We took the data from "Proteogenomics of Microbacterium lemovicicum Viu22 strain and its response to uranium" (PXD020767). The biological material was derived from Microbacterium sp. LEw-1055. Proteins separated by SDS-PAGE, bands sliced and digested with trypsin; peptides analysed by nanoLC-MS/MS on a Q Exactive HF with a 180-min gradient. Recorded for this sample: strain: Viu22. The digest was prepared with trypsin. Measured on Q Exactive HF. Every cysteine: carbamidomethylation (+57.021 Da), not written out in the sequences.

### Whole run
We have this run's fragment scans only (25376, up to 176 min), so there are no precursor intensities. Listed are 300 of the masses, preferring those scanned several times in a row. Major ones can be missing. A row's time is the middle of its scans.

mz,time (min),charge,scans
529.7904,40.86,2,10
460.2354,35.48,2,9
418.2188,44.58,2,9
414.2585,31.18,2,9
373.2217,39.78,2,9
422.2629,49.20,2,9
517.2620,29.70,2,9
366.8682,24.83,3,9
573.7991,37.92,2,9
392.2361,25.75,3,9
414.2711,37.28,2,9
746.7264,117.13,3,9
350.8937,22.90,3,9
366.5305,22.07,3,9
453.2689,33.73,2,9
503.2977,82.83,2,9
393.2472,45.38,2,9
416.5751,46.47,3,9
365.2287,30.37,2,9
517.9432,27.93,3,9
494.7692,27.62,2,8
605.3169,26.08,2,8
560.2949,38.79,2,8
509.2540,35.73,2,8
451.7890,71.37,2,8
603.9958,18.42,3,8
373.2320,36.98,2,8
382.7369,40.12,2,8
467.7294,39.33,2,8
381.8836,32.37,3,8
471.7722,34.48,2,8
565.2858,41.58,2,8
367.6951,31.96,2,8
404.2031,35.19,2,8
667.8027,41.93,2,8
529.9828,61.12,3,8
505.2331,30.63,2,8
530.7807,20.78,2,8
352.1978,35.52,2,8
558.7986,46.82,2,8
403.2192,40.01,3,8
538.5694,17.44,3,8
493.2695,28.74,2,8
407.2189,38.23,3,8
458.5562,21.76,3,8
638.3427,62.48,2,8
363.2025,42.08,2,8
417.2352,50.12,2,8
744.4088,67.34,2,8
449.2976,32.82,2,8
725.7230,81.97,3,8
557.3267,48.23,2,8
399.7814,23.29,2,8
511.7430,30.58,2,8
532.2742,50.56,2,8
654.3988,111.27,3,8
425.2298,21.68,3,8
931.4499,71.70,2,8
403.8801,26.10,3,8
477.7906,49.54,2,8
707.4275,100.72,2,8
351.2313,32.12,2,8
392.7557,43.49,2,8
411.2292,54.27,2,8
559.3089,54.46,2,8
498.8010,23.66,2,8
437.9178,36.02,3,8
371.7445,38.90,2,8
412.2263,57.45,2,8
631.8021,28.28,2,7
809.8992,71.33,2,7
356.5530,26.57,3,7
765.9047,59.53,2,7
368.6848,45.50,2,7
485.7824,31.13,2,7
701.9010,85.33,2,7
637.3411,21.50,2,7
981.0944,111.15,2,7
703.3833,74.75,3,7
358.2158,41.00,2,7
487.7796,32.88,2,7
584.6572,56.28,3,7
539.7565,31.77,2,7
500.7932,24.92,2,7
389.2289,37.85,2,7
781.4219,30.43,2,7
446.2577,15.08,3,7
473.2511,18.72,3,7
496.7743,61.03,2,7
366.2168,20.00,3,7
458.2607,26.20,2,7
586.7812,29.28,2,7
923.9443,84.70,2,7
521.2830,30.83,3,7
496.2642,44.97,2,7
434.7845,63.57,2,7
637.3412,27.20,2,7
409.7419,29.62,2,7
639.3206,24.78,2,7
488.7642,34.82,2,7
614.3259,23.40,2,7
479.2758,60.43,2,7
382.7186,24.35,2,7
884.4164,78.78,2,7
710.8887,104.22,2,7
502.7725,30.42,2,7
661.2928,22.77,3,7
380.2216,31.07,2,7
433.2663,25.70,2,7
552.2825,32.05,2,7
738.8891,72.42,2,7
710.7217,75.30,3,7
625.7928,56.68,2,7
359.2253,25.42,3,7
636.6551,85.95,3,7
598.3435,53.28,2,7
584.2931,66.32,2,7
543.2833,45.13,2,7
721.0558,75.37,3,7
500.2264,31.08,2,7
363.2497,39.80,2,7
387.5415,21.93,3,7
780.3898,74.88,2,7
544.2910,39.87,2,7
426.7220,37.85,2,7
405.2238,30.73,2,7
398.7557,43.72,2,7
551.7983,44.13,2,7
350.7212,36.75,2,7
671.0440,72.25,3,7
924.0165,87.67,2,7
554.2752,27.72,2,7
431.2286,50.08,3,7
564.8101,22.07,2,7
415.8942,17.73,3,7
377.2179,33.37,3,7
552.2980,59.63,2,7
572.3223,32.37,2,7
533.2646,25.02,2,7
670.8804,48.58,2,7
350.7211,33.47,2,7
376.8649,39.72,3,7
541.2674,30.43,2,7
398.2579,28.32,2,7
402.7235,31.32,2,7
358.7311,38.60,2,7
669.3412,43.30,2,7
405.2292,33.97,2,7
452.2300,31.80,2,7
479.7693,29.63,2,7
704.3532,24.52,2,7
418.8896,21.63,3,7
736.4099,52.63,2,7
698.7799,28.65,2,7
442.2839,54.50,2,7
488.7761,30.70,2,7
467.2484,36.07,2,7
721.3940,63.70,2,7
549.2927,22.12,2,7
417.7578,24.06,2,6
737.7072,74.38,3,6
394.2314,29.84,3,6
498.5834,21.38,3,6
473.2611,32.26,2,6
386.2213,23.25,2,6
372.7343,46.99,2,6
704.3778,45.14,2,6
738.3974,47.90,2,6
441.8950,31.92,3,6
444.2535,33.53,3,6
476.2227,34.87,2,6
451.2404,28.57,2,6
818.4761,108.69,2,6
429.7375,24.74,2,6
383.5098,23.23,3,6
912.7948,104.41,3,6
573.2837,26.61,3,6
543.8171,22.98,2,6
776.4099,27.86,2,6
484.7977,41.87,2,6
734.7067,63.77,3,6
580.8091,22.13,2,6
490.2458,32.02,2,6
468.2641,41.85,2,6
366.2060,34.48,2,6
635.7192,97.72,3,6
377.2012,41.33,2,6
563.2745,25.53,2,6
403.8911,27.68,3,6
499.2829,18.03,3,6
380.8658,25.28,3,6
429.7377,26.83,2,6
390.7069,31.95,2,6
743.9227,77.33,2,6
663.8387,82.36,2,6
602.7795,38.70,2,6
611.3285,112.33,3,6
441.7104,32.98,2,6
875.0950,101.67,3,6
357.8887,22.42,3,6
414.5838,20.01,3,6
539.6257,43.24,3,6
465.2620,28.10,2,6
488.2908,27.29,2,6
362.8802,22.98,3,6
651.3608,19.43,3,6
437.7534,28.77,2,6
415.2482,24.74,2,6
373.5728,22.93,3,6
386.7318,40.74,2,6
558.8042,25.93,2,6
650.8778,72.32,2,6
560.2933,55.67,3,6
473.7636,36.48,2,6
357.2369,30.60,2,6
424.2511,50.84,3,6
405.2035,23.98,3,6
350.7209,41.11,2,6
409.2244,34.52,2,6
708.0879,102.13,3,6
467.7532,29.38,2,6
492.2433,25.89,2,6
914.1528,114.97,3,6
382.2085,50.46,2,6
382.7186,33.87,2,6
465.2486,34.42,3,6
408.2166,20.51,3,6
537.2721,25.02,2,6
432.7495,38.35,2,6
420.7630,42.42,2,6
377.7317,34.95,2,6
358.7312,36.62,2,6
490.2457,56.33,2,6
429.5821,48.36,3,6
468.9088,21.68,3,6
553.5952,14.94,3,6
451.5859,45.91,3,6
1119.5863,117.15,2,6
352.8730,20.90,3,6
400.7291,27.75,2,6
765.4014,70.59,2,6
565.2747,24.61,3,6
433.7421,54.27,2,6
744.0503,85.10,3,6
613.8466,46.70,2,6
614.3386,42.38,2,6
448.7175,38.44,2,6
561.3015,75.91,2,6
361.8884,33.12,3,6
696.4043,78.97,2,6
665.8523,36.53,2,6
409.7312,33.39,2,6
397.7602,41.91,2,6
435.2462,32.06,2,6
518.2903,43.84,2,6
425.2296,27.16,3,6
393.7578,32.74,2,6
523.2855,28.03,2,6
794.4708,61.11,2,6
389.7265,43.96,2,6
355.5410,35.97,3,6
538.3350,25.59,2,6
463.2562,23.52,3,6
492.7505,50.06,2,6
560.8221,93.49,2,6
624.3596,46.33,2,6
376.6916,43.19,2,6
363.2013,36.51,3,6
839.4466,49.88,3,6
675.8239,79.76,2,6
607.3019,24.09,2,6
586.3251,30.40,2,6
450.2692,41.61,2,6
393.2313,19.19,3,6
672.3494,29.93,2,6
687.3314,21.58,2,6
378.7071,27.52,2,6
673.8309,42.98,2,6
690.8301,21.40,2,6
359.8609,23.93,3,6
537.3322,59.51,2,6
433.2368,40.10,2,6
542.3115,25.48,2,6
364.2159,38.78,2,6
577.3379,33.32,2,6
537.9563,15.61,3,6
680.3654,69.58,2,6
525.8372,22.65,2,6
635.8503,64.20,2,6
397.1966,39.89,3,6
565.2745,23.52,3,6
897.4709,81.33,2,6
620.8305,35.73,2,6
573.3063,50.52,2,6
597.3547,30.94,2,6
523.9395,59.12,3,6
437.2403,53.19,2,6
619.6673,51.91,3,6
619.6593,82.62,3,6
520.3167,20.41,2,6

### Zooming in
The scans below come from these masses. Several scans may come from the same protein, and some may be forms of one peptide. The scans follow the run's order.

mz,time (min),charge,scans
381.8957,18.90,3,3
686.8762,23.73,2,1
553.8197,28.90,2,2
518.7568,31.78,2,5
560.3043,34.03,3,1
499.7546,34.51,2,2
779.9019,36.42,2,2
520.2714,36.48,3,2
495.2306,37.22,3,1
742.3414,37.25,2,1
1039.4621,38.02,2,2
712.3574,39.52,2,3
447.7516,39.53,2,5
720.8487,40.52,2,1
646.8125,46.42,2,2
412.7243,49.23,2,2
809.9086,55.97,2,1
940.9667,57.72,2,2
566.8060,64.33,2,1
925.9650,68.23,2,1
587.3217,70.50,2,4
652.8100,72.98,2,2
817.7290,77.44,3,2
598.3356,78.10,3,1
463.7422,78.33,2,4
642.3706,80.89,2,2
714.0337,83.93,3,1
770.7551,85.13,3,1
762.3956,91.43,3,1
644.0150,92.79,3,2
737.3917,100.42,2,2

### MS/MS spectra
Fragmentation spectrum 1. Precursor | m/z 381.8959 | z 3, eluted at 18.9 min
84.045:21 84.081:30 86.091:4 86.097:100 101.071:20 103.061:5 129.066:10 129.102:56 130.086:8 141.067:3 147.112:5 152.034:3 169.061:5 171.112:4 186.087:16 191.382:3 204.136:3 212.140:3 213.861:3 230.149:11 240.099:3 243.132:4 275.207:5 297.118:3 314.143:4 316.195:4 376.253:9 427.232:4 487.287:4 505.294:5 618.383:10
Interpretation: LGQQVLETKK
Reliability: confident
Next best: none
Peak identities:
* 147.112 = y1
* 275.207 = y2
* 376.253 = y3
* 505.294 = y4
* 618.383 = y5
* 487.287 = y8^2
* 171.112 = b2
* 427.232 = b4
* 129.102 = y1-H2O
* 130.086 = y1-NH3
* 186.087 = internal GQ
* 212.140 = internal TK-H2O
* 230.149 = internal TK
* 243.132 = internal LE
* 314.143 = internal GQQ
* 84.045 = imm. E-H2O
* 84.081 = imm. K-NH3
* 86.097 = imm. L/I
* 101.071 = imm. Q

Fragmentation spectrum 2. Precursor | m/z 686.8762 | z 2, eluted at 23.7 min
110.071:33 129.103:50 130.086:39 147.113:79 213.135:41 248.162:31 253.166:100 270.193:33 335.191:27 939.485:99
Interpretation: LRPIAESGDVSTK
Reliability: fairly confident
Next best: none
Peak identities:
* 147.113 = y1
* 248.162 = y2
* 335.191 = y3
* 270.193 = b2
* 939.485 = b9
* 129.103 = y1-H2O
* 130.086 = y1-NH3
* 253.166 = b2-NH3

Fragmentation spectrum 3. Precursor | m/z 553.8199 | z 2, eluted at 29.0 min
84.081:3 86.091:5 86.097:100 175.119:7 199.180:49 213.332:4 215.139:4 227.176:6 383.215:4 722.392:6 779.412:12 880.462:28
Interpretation: IITGPEIHAR
Reliability: confident
Next best: none
Peak identities:
* 175.119 = y1
* 383.215 = y3
* 722.392 = y6
* 779.412 = y7
* 880.462 = y8
* 227.176 = b2
* 199.180 = a2
* 215.139 = internal IT
* 86.097 = imm. L/I

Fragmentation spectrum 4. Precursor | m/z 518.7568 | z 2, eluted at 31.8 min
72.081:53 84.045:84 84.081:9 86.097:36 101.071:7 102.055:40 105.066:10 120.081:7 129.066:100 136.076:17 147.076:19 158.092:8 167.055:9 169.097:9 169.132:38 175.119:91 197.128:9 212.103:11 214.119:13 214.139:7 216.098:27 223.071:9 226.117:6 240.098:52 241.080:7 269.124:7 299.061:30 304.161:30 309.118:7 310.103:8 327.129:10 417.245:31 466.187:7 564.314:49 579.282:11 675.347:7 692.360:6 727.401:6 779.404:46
Interpretation: EQSQFLER
Reliability: confident
Next best: none
Peak identities:
* 175.119 = y1
* 304.161 = y2
* 417.245 = y3
* 564.314 = y4
* 779.404 = y6
* 158.092 = y1-NH3
* 675.347 = y5-NH3
* 240.098 = b2-H2O
* 241.080 = b2-NH3
* 327.129 = b3-H2O
* 102.055 = a1
* 216.098 = internal QS
* 84.045 = imm. E-H2O
* 86.097 = imm. L/I
* 101.071 = imm. Q
* 120.081 = imm. F

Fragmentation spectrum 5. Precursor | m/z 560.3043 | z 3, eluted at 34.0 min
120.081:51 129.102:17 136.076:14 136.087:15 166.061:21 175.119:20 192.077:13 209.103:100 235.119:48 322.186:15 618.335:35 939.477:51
Interpretation: AHLAPHLPSHPFAQR
Reliability: fairly confident
Next best: none
Peak identities:
* 175.119 = y1
* 618.335 = y5
* 939.477 = y8
* 209.103 = b2
* 322.186 = b3
* 235.119 = internal PH
* 120.081 = imm. F

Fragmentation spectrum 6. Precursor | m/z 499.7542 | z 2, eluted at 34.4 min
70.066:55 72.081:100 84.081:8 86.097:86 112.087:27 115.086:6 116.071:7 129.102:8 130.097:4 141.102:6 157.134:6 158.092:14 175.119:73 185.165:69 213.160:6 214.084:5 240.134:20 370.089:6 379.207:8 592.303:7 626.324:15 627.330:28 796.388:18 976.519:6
Interpretation: no reliable match

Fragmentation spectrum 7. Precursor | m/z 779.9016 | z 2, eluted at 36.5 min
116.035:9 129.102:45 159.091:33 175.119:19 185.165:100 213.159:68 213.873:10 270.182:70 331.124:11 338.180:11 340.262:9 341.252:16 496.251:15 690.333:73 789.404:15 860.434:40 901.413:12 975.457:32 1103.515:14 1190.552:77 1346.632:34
Interpretation: LVGVSQDAVGHSAYR
Reliability: confident
Next best: none
Peak identities:
* 175.119 = y1
* 338.180 = y2
* 496.251 = y4
* 690.333 = y6
* 789.404 = y7
* 860.434 = y8
* 975.457 = y9
* 1103.515 = y10
* 1190.552 = y11
* 1346.632 = y13
* 213.159 = b2
* 270.182 = b3
* 185.165 = a2
* 331.124 = internal SQD

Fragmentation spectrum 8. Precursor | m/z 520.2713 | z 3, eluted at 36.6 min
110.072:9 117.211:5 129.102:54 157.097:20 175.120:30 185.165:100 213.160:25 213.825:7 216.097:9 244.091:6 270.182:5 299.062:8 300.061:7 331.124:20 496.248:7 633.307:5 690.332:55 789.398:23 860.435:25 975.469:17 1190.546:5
Same neutral mass as scan 7, at another charge and at about the same time. Shared peaks include that scan's b3, y1, y4, y6, y7, y8, y9 and y11.
Interpretation: LVGVSQDAVGHSAYR
Reliability: confident
Next best: none
Peak identities:
* 175.120 = y1
* 496.248 = y4
* 633.307 = y5
* 690.332 = y6
* 789.398 = y7
* 860.435 = y8
* 975.469 = y9
* 1190.546 = y11
* 213.160 = b2
* 270.182 = b3
* 185.165 = a2
* 129.102 = internal VG-CO
* 157.097 = internal VG
* 216.097 = internal SQ
* 244.091 = internal QD
* 331.124 = internal SQD
* 110.072 = imm. H

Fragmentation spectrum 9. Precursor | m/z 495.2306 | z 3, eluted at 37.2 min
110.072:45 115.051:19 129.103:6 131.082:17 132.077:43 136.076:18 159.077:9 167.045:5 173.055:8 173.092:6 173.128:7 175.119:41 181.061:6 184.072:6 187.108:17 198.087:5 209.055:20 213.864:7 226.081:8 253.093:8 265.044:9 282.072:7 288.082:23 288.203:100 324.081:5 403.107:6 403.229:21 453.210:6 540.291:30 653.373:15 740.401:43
Interpretation: NQDGDDVSLHDLR
Reliability: confident
Next best: none
Peak identities:
* 175.119 = y1
* 288.203 = y2
* 403.229 = y3
* 540.291 = y4
* 653.373 = y5
* 740.401 = y6
* 226.081 = b2-NH3
* 173.055 = internal DG
* 187.108 = internal VS
* 253.093 = internal HD
* 288.082 = internal DGD
* 403.107 = internal DGDD
* 453.210 = internal SLHD
* 110.072 = imm. H

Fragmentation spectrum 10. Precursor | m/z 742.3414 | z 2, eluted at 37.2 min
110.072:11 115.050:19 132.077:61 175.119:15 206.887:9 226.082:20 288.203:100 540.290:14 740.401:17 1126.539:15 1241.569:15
Same neutral mass as scan 9, at another charge and at about the same time. The peaks in common include that scan's y1, y2, y4 and y6.
Interpretation: NQDGDDVSLHDLR
Reliability: confident
Next best: none
Peak identities:
* 175.119 = y1
* 288.203 = y2
* 540.290 = y4
* 740.401 = y6
* 1126.539 = y10
* 1241.569 = y11
* 226.082 = b2-NH3
* 110.072 = imm. H

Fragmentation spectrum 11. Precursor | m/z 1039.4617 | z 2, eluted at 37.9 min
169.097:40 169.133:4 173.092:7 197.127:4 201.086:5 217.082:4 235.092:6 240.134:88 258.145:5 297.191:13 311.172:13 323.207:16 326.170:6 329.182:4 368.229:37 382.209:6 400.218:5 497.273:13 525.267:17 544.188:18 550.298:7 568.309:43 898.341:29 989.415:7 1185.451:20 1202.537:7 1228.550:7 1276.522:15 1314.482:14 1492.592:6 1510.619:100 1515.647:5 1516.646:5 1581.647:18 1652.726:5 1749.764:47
Interpretation: AEKPAAPVESAEPAADATDSE and a sodium ion in place of a proton (+21.982 Da), position not fixed by the fragments
Reliability: tentative
Next best: none
Peak identities:
* 235.092 = y2
* 544.188 = y5
* 898.341 = y9
* 1185.451 = y12
* 1314.482 = y13
* 1510.619 = y15
* 1581.647 = y16
* 1749.764 = y18
* 201.086 = b2
* 329.182 = b3
* 497.273 = b5
* 568.309 = b6
* 217.082 = y2-H2O
* 1492.592 = y15-H2O
* 311.172 = b3-H2O
* 550.298 = b6-H2O
* 173.092 = a2
* 169.097 = internal PA
* 169.133 = internal PV-CO
* 197.127 = internal PV
* 240.134 = internal PAA
* 258.145 = internal EK
* 297.191 = internal KPA
* 326.170 = internal PVE
* 368.229 = internal KPAA

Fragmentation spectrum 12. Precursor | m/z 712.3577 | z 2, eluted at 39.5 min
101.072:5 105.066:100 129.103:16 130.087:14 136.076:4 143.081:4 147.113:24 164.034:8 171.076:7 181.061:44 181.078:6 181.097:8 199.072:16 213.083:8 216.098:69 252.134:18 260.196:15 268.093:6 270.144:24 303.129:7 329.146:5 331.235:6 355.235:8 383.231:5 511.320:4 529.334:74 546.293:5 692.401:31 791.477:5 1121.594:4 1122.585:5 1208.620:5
Interpretation: SQSTNDVYPTAIK
Reliability: confident
Next best: none
Protein: Aspartate ammonia-lyase (aspA, A0A147EXX7, Microbacterium testaceum)
Peak identities:
* 147.113 = y1
* 260.196 = y2
* 331.235 = y3
* 529.334 = y5
* 692.401 = y6
* 791.477 = y7
* 1121.594 = y10
* 1208.620 = y11
* 216.098 = b2
* 303.129 = b3
* 129.103 = y1-H2O
* 130.087 = y1-NH3
* 511.320 = y5-H2O
* 199.072 = b2-NH3
* 252.134 = internal PTA-H2O
* 270.144 = internal PTA
* 329.146 = internal NDV
* 383.231 = internal PTAI
* 101.072 = imm. Q
* 136.076 = imm. Y

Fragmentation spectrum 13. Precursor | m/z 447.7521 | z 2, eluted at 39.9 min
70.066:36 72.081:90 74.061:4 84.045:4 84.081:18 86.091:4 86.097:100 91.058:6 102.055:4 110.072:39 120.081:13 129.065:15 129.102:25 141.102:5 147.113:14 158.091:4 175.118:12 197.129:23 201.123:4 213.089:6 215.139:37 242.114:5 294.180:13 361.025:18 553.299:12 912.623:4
Interpretation: unassigned

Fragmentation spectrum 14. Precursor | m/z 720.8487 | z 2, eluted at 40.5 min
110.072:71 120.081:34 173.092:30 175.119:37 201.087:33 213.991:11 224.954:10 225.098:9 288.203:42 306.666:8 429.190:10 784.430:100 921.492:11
Interpretation: AEFGDHPNVGEIR
Reliability: fairly confident
Next best: none
Peak identities:
* 175.119 = y1
* 288.203 = y2
* 784.430 = y7
* 921.492 = y8
* 201.087 = b2
* 173.092 = a2
* 110.072 = imm. H
* 120.081 = imm. F

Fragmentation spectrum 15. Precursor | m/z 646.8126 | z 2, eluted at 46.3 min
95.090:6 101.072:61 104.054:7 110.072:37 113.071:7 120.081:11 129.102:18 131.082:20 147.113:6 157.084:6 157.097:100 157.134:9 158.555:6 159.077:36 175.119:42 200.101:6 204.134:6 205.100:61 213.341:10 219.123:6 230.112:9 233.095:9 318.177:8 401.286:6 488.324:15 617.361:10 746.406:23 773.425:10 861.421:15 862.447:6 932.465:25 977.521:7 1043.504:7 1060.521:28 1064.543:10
Interpretation: TMQADEESIIR
Reliability: confident
Next best: none
Protein: Transcriptional regulator (NS220_17450, A0A147FBV9, Microbacterium testaceum)
Peak identities:
* 175.119 = y1
* 401.286 = y3
* 488.324 = y4
* 617.361 = y5
* 746.406 = y6
* 861.421 = y7
* 932.465 = y8
* 1060.521 = y9
* 233.095 = b2
* 1043.504 = y9-NH3
* 205.100 = a2
* 101.072 = imm. Q
* 104.054 = imm. M
Probably co-isolated: SAASGFQALQSAR, 2+, precursor 647.33. Ions: b2 159.077, b3 230.112, y7 773.425, y9 977.521, y10 1064.543

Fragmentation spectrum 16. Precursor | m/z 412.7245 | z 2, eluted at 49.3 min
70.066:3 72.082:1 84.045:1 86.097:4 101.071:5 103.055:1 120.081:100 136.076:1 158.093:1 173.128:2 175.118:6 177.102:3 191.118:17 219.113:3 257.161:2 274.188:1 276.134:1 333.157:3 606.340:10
Interpretation: FAGFQVR
Reliability: confident
Next best: none
Protein: Transcriptional regulator (NS220_17450, A0A147FBV9, Microbacterium testaceum)
Peak identities:
* 175.118 = y1
* 274.188 = y2
* 606.340 = y5
* 219.113 = b2
* 276.134 = b3
* 158.093 = y1-NH3
* 257.161 = y2-NH3
* 191.118 = a2
* 333.157 = internal GFQ
* 72.082 = imm. V
* 84.045 = imm. Q-NH3
* 101.071 = imm. Q
* 120.081 = imm. F

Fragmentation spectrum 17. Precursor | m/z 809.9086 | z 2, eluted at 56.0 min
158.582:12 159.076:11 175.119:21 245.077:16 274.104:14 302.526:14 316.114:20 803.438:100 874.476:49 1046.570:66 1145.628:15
Interpretation: SADEAVTAAPPSALYR
Reliability: fairly confident
Next best: none
Peak identities:
* 175.119 = y1
* 803.438 = y7
* 874.476 = y8
* 1046.570 = y10
* 1145.628 = y11
* 159.076 = b2
* 274.104 = b3
* 245.077 = internal DE
* 316.114 = internal ADE

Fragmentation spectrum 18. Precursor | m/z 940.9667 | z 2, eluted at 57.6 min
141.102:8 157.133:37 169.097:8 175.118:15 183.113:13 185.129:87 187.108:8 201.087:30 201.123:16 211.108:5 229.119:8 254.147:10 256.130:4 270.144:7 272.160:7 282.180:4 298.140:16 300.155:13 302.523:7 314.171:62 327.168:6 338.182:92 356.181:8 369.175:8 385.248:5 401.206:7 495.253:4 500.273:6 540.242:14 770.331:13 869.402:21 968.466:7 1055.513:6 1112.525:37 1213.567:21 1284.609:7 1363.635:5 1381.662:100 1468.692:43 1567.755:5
Interpretation: LAEVSPATGSVVTESDYR
Reliability: confident
Next best: none
Peak identities:
* 175.118 = y1
* 338.182 = y2
* 540.242 = y4
* 770.331 = y6
* 869.402 = y7
* 968.466 = y8
* 1055.513 = y9
* 1112.525 = y10
* 1213.567 = y11
* 1284.609 = y12
* 1381.662 = y13
* 1468.692 = y14
* 1567.755 = y15
* 185.129 = b2
* 314.171 = b3
* 500.273 = b5
* 157.133 = a2
* 141.102 = internal PA-CO
* 169.097 = internal PA
* 183.113 = internal VT-H2O
* 187.108 = internal VS
* 201.087 = internal AE
* 201.123 = internal VT
* 211.108 = internal EV-H2O
* 229.119 = internal EV
* 256.130 = internal SPA
* 270.144 = internal PAT
* 300.155 = internal AEV
* 327.168 = internal PATG

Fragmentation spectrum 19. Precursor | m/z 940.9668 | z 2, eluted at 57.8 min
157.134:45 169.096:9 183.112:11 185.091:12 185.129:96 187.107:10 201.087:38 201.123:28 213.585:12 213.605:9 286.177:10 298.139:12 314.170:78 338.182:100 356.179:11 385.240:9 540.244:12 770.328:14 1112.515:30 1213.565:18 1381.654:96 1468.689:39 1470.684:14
Same precursor as scan 18 and at about the same time. Recurring here: scan 18's b3, y2, y4, y6, y10, y11, y13 and y14.
Interpretation: LAEVSPATGSVVTESDYR
Reliability: confident
Next best: none
Peak identities:
* 338.182 = y2
* 540.244 = y4
* 770.328 = y6
* 1112.515 = y10
* 1213.565 = y11
* 1381.654 = y13
* 1468.689 = y14
* 185.129 = b2
* 314.170 = b3
* 157.134 = a2
* 286.177 = a3
* 169.096 = internal PA
* 183.112 = internal VT-H2O
* 185.091 = internal SP
* 187.107 = internal VS
* 201.087 = internal AE
* 201.123 = internal VT

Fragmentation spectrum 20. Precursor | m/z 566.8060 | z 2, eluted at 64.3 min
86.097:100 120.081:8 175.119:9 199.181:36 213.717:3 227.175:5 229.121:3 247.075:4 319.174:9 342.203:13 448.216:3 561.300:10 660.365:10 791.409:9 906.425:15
Interpretation: IIDMVLESGR
Reliability: confident
Next best: none
Peak identities:
* 175.119 = y1
* 319.174 = y3
* 448.216 = y4
* 561.300 = y5
* 660.365 = y6
* 791.409 = y7
* 906.425 = y8
* 227.175 = b2
* 342.203 = b3
* 199.181 = a2
* 247.075 = internal DM
* 86.097 = imm. L/I

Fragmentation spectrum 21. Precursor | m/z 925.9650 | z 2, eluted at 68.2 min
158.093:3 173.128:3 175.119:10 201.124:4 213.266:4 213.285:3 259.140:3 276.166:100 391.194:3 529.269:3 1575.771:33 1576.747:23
Interpretation: VTWGEWDLRIGFDTR
Reliability: fairly confident
Next best: none
Protein: Amine oxidase (NS220_14625, A0A147EU35, Microbacterium testaceum)
Peak identities:
* 175.119 = y1
* 276.166 = y2
* 391.194 = y3
* 201.124 = b2
* 1575.771 = b13
* 158.093 = y1-NH3
* 259.140 = y2-NH3
* 173.128 = a2

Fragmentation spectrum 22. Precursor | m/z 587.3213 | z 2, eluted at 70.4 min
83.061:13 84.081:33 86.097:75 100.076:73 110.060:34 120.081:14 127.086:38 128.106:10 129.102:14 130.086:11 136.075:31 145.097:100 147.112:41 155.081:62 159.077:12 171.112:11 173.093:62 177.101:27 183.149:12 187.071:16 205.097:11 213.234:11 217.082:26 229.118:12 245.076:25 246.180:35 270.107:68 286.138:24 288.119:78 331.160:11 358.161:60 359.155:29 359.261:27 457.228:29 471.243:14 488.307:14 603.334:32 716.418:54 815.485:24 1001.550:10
Interpretation: ATDAVIDELVK
Reliability: confident
Next best: none
Peak identities:
* 147.112 = y1
* 246.180 = y2
* 359.261 = y3
* 488.307 = y4
* 603.334 = y5
* 716.418 = y6
* 815.485 = y7
* 1001.550 = y9
* 173.093 = b2
* 288.119 = b3
* 359.155 = b4
* 129.102 = y1-H2O
* 130.086 = y1-NH3
* 155.081 = b2-H2O
* 270.107 = b3-H2O
* 145.097 = a2
* 331.160 = a4
* 159.077 = internal DA-CO
* 171.112 = internal AV
* 187.071 = internal DA
* 217.082 = internal TD
* 229.118 = internal ID
* 245.076 = internal DE
* 286.138 = internal DAV
* 358.161 = internal IDE
* 457.228 = internal VIDE
* 471.243 = internal IDEL
* 84.081 = imm. K-NH3
* 86.097 = imm. L/I

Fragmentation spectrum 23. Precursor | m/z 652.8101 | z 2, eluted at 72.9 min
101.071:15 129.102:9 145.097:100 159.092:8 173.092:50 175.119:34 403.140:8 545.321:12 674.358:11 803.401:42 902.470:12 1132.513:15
Interpretation: TADDVEEWIAR
Reliability: confident
Next best: none
Peak identities:
* 175.119 = y1
* 545.321 = y4
* 674.358 = y5
* 803.401 = y6
* 902.470 = y7
* 1132.513 = y9
* 173.092 = b2
* 403.140 = b4
* 145.097 = a2
* 159.092 = imm. W

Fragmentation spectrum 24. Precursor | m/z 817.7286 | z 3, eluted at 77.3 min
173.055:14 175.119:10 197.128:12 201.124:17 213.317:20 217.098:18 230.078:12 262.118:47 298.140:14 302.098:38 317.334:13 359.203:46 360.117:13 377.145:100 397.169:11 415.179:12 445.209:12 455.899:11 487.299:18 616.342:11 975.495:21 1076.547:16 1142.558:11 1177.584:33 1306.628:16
Interpretation: FNDIQIGDEIETTEMVEKPRS
Reliability: fairly confident
Next best: none
Peak identities:
* 359.203 = y3
* 487.299 = y4
* 616.342 = y5
* 975.495 = y8
* 1076.547 = y9
* 1177.584 = y10
* 1306.628 = y11
* 262.118 = b2
* 377.145 = b3
* 360.117 = b3-NH3
* 173.055 = internal GD
* 230.078 = internal ND
* 302.098 = internal GDE
* 415.179 = internal IGDE

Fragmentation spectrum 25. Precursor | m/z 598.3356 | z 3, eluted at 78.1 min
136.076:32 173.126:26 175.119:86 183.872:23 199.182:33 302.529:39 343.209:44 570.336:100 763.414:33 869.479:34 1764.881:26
Interpretation: LLSSGPQAGLGEINLPAR
Reliability: tentative
Next best: none
Protein: a variant or close relative of Aspartate ammonia-lyase (aspA, A0A147EXX7, Microbacterium testaceum), if the peptide is right
Peak identities:
* 175.119 = y1
* 343.209 = y3
* 570.336 = y5
* 869.479 = y8
* 199.182 = a2

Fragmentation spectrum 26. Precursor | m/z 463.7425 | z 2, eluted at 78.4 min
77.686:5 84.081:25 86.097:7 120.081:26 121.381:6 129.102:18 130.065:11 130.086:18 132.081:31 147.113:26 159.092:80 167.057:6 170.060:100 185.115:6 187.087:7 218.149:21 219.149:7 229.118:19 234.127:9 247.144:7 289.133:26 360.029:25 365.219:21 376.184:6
Interpretation: WFVEFAK
Reliability: confident
Next best: none
Peak identities:
* 147.113 = y1
* 218.149 = y2
* 365.219 = y3
* 129.102 = y1-H2O
* 130.086 = y1-NH3
* 376.184 = internal FVE
* 84.081 = imm. K-NH3
* 120.081 = imm. F
* 159.092 = imm. W

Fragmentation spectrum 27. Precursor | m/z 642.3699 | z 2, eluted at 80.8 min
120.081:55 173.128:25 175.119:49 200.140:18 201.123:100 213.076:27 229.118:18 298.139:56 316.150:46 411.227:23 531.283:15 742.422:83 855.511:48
Interpretation: DLSLLVAAQPTR
Reliability: fairly confident
Next best: none
Peak identities:
* 175.119 = y1
* 742.422 = y7
* 855.511 = y8
* 229.118 = b2
* 316.150 = b3
* 298.139 = b3-H2O
* 411.227 = b4-H2O
* 201.123 = a2

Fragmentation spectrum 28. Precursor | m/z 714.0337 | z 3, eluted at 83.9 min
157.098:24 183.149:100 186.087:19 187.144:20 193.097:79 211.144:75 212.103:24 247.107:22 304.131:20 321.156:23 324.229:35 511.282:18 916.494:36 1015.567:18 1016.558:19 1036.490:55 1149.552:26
Interpretation: GAGYTAPILFLTAKDETEDK
Reliability: tentative
Next best: none
Protein: Transcriptional regulator (NS220_17450, A0A147FBV9, Microbacterium testaceum), if the peptide is right
Peak identities:
* 1036.490 = y9
* 1149.552 = y10
* 186.087 = b3

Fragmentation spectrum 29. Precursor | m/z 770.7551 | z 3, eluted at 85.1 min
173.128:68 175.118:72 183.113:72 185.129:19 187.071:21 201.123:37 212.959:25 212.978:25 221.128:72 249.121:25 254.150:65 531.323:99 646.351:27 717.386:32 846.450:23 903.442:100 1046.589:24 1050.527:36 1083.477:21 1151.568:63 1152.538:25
Interpretation: VTALLTHPNVITFGEADAATLR
Reliability: fairly confident
Next best: none
Peak identities:
* 175.118 = y1
* 531.323 = y5
* 646.351 = y6
* 717.386 = y7
* 903.442 = y9
* 1050.527 = y10
* 1151.568 = y11
* 201.123 = b2
* 1046.589 = b10
* 183.113 = b2-H2O
* 254.150 = b3-H2O
* 173.128 = a2
* 185.129 = internal AL
* 187.071 = internal GE
* 221.128 = internal TF-CO
* 249.121 = internal TF

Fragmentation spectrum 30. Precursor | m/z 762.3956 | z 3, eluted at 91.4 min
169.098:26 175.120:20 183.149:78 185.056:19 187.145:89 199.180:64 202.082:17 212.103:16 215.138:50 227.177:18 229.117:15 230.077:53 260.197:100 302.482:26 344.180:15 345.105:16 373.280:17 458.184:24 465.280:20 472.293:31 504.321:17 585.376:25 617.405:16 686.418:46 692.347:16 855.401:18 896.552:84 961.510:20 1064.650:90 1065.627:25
Interpretation: TLETTDMTDAAAPAPITLPISR
Reliability: fairly confident
Next best: none
Peak identities:
* 175.120 = y1
* 472.293 = y4
* 585.376 = y5
* 686.418 = y6
* 896.552 = y8
* 1064.650 = y10
* 215.138 = b2
* 344.180 = b3
* 187.145 = a2
* 169.098 = internal AP

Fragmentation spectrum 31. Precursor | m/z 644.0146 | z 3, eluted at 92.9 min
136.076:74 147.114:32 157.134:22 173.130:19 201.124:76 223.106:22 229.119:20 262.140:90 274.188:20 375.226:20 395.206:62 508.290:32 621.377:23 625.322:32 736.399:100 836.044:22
Interpretation: SGIHIIDLQQSLSYIDK
Reliability: confident
Next best: none
Peak identities:
* 147.114 = y1
* 262.140 = y2
* 375.226 = y3
* 625.322 = y5
* 395.206 = b4
* 508.290 = b5
* 621.377 = b6
* 736.399 = b7
* 173.130 = internal SL-CO
* 201.124 = internal SL
* 229.119 = internal ID
* 136.076 = imm. Y

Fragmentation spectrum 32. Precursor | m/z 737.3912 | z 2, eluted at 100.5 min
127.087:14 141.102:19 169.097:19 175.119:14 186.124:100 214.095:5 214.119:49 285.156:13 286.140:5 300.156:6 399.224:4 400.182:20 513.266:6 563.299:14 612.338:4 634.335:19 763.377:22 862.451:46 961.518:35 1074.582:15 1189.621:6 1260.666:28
Interpretation: NVADLVVEAGLMSR
Reliability: confident
Next best: none
Protein: Aspartate ammonia-lyase (aspA, A0A147EXX7, Microbacterium testaceum)
Peak identities:
* 175.119 = y1
* 563.299 = y5
* 634.335 = y6
* 763.377 = y7
* 862.451 = y8
* 961.518 = y9
* 1074.582 = y10
* 1189.621 = y11
* 1260.666 = y12
* 214.119 = b2
* 285.156 = b3
* 400.182 = b4
* 513.266 = b5
* 612.338 = b6
* 186.124 = a2
* 286.140 = internal VAD
* 300.156 = internal ADL
* 399.224 = internal VADL

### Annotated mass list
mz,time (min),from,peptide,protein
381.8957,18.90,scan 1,LGQQVLETKK,-
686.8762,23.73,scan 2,LRPIAESGDVSTK,-
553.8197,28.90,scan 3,IITGPEIHAR,-
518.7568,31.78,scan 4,EQSQFLER,-
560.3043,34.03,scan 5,AHLAPHLPSHPFAQR,-
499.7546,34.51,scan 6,no label,-
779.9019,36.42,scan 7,LVGVSQDAVGHSAYR,-
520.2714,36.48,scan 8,LVGVSQDAVGHSAYR,-
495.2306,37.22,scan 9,NQDGDDVSLHDLR,-
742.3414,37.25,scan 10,NQDGDDVSLHDLR,-
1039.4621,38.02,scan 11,AEKPAAPVESAEPAADATDSE with a sodium ion in place of a proton (+21.982 Da) (unlocalised) (only a guess),-
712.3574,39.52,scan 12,SQSTNDVYPTAIK,aspA
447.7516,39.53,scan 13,no label,-
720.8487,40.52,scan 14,AEFGDHPNVGEIR,-
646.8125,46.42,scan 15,TMQADEESIIR,Transcriptional regulator (A0A147FBV9)
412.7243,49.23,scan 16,FAGFQVR,Transcriptional regulator (A0A147FBV9)
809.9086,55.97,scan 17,SADEAVTAAPPSALYR,-
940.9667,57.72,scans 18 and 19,LAEVSPATGSVVTESDYR,-
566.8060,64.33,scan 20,IIDMVLESGR,-
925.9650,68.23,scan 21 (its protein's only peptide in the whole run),VTWGEWDLRIGFDTR,Amine oxidase (A0A147EU35) (rests on one peptide)
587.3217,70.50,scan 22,ATDAVIDELVK,-
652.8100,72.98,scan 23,TADDVEEWIAR,-
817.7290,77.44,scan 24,FNDIQIGDEIETTEMVEKPRS,-
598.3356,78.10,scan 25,LLSSGPQAGLGEINLPAR (uncertain),"a variant or close relative of aspA, if the peptide is right"
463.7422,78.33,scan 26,WFVEFAK,-
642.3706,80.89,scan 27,DLSLLVAAQPTR,-
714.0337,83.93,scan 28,GAGYTAPILFLTAKDETEDK (uncertain),"Transcriptional regulator (A0A147FBV9), if the peptide is right"
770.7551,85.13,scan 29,VTALLTHPNVITFGEADAATLR,-
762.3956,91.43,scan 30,TLETTDMTDAAAPAPITLPISR,-
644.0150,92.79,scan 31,SGIHIIDLQQSLSYIDK,-
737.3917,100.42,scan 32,NVADLVVEAGLMSR,aspA

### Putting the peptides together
- Scans 12 and 32: 2 peptides of Aspartate ammonia-lyase (aspA, A0A147EXX7, Microbacterium testaceum). These scans cover residues 144-156 and 440-453 of its 487 residues. Scan 25 may belong here too.
- Scans 15 and 16: 2 peptides of Transcriptional regulator (NS220_17450, A0A147FBV9, Microbacterium testaceum). These scans cover residues 25-31 and 122-132 of its 230 residues. Scan 28 may belong here too.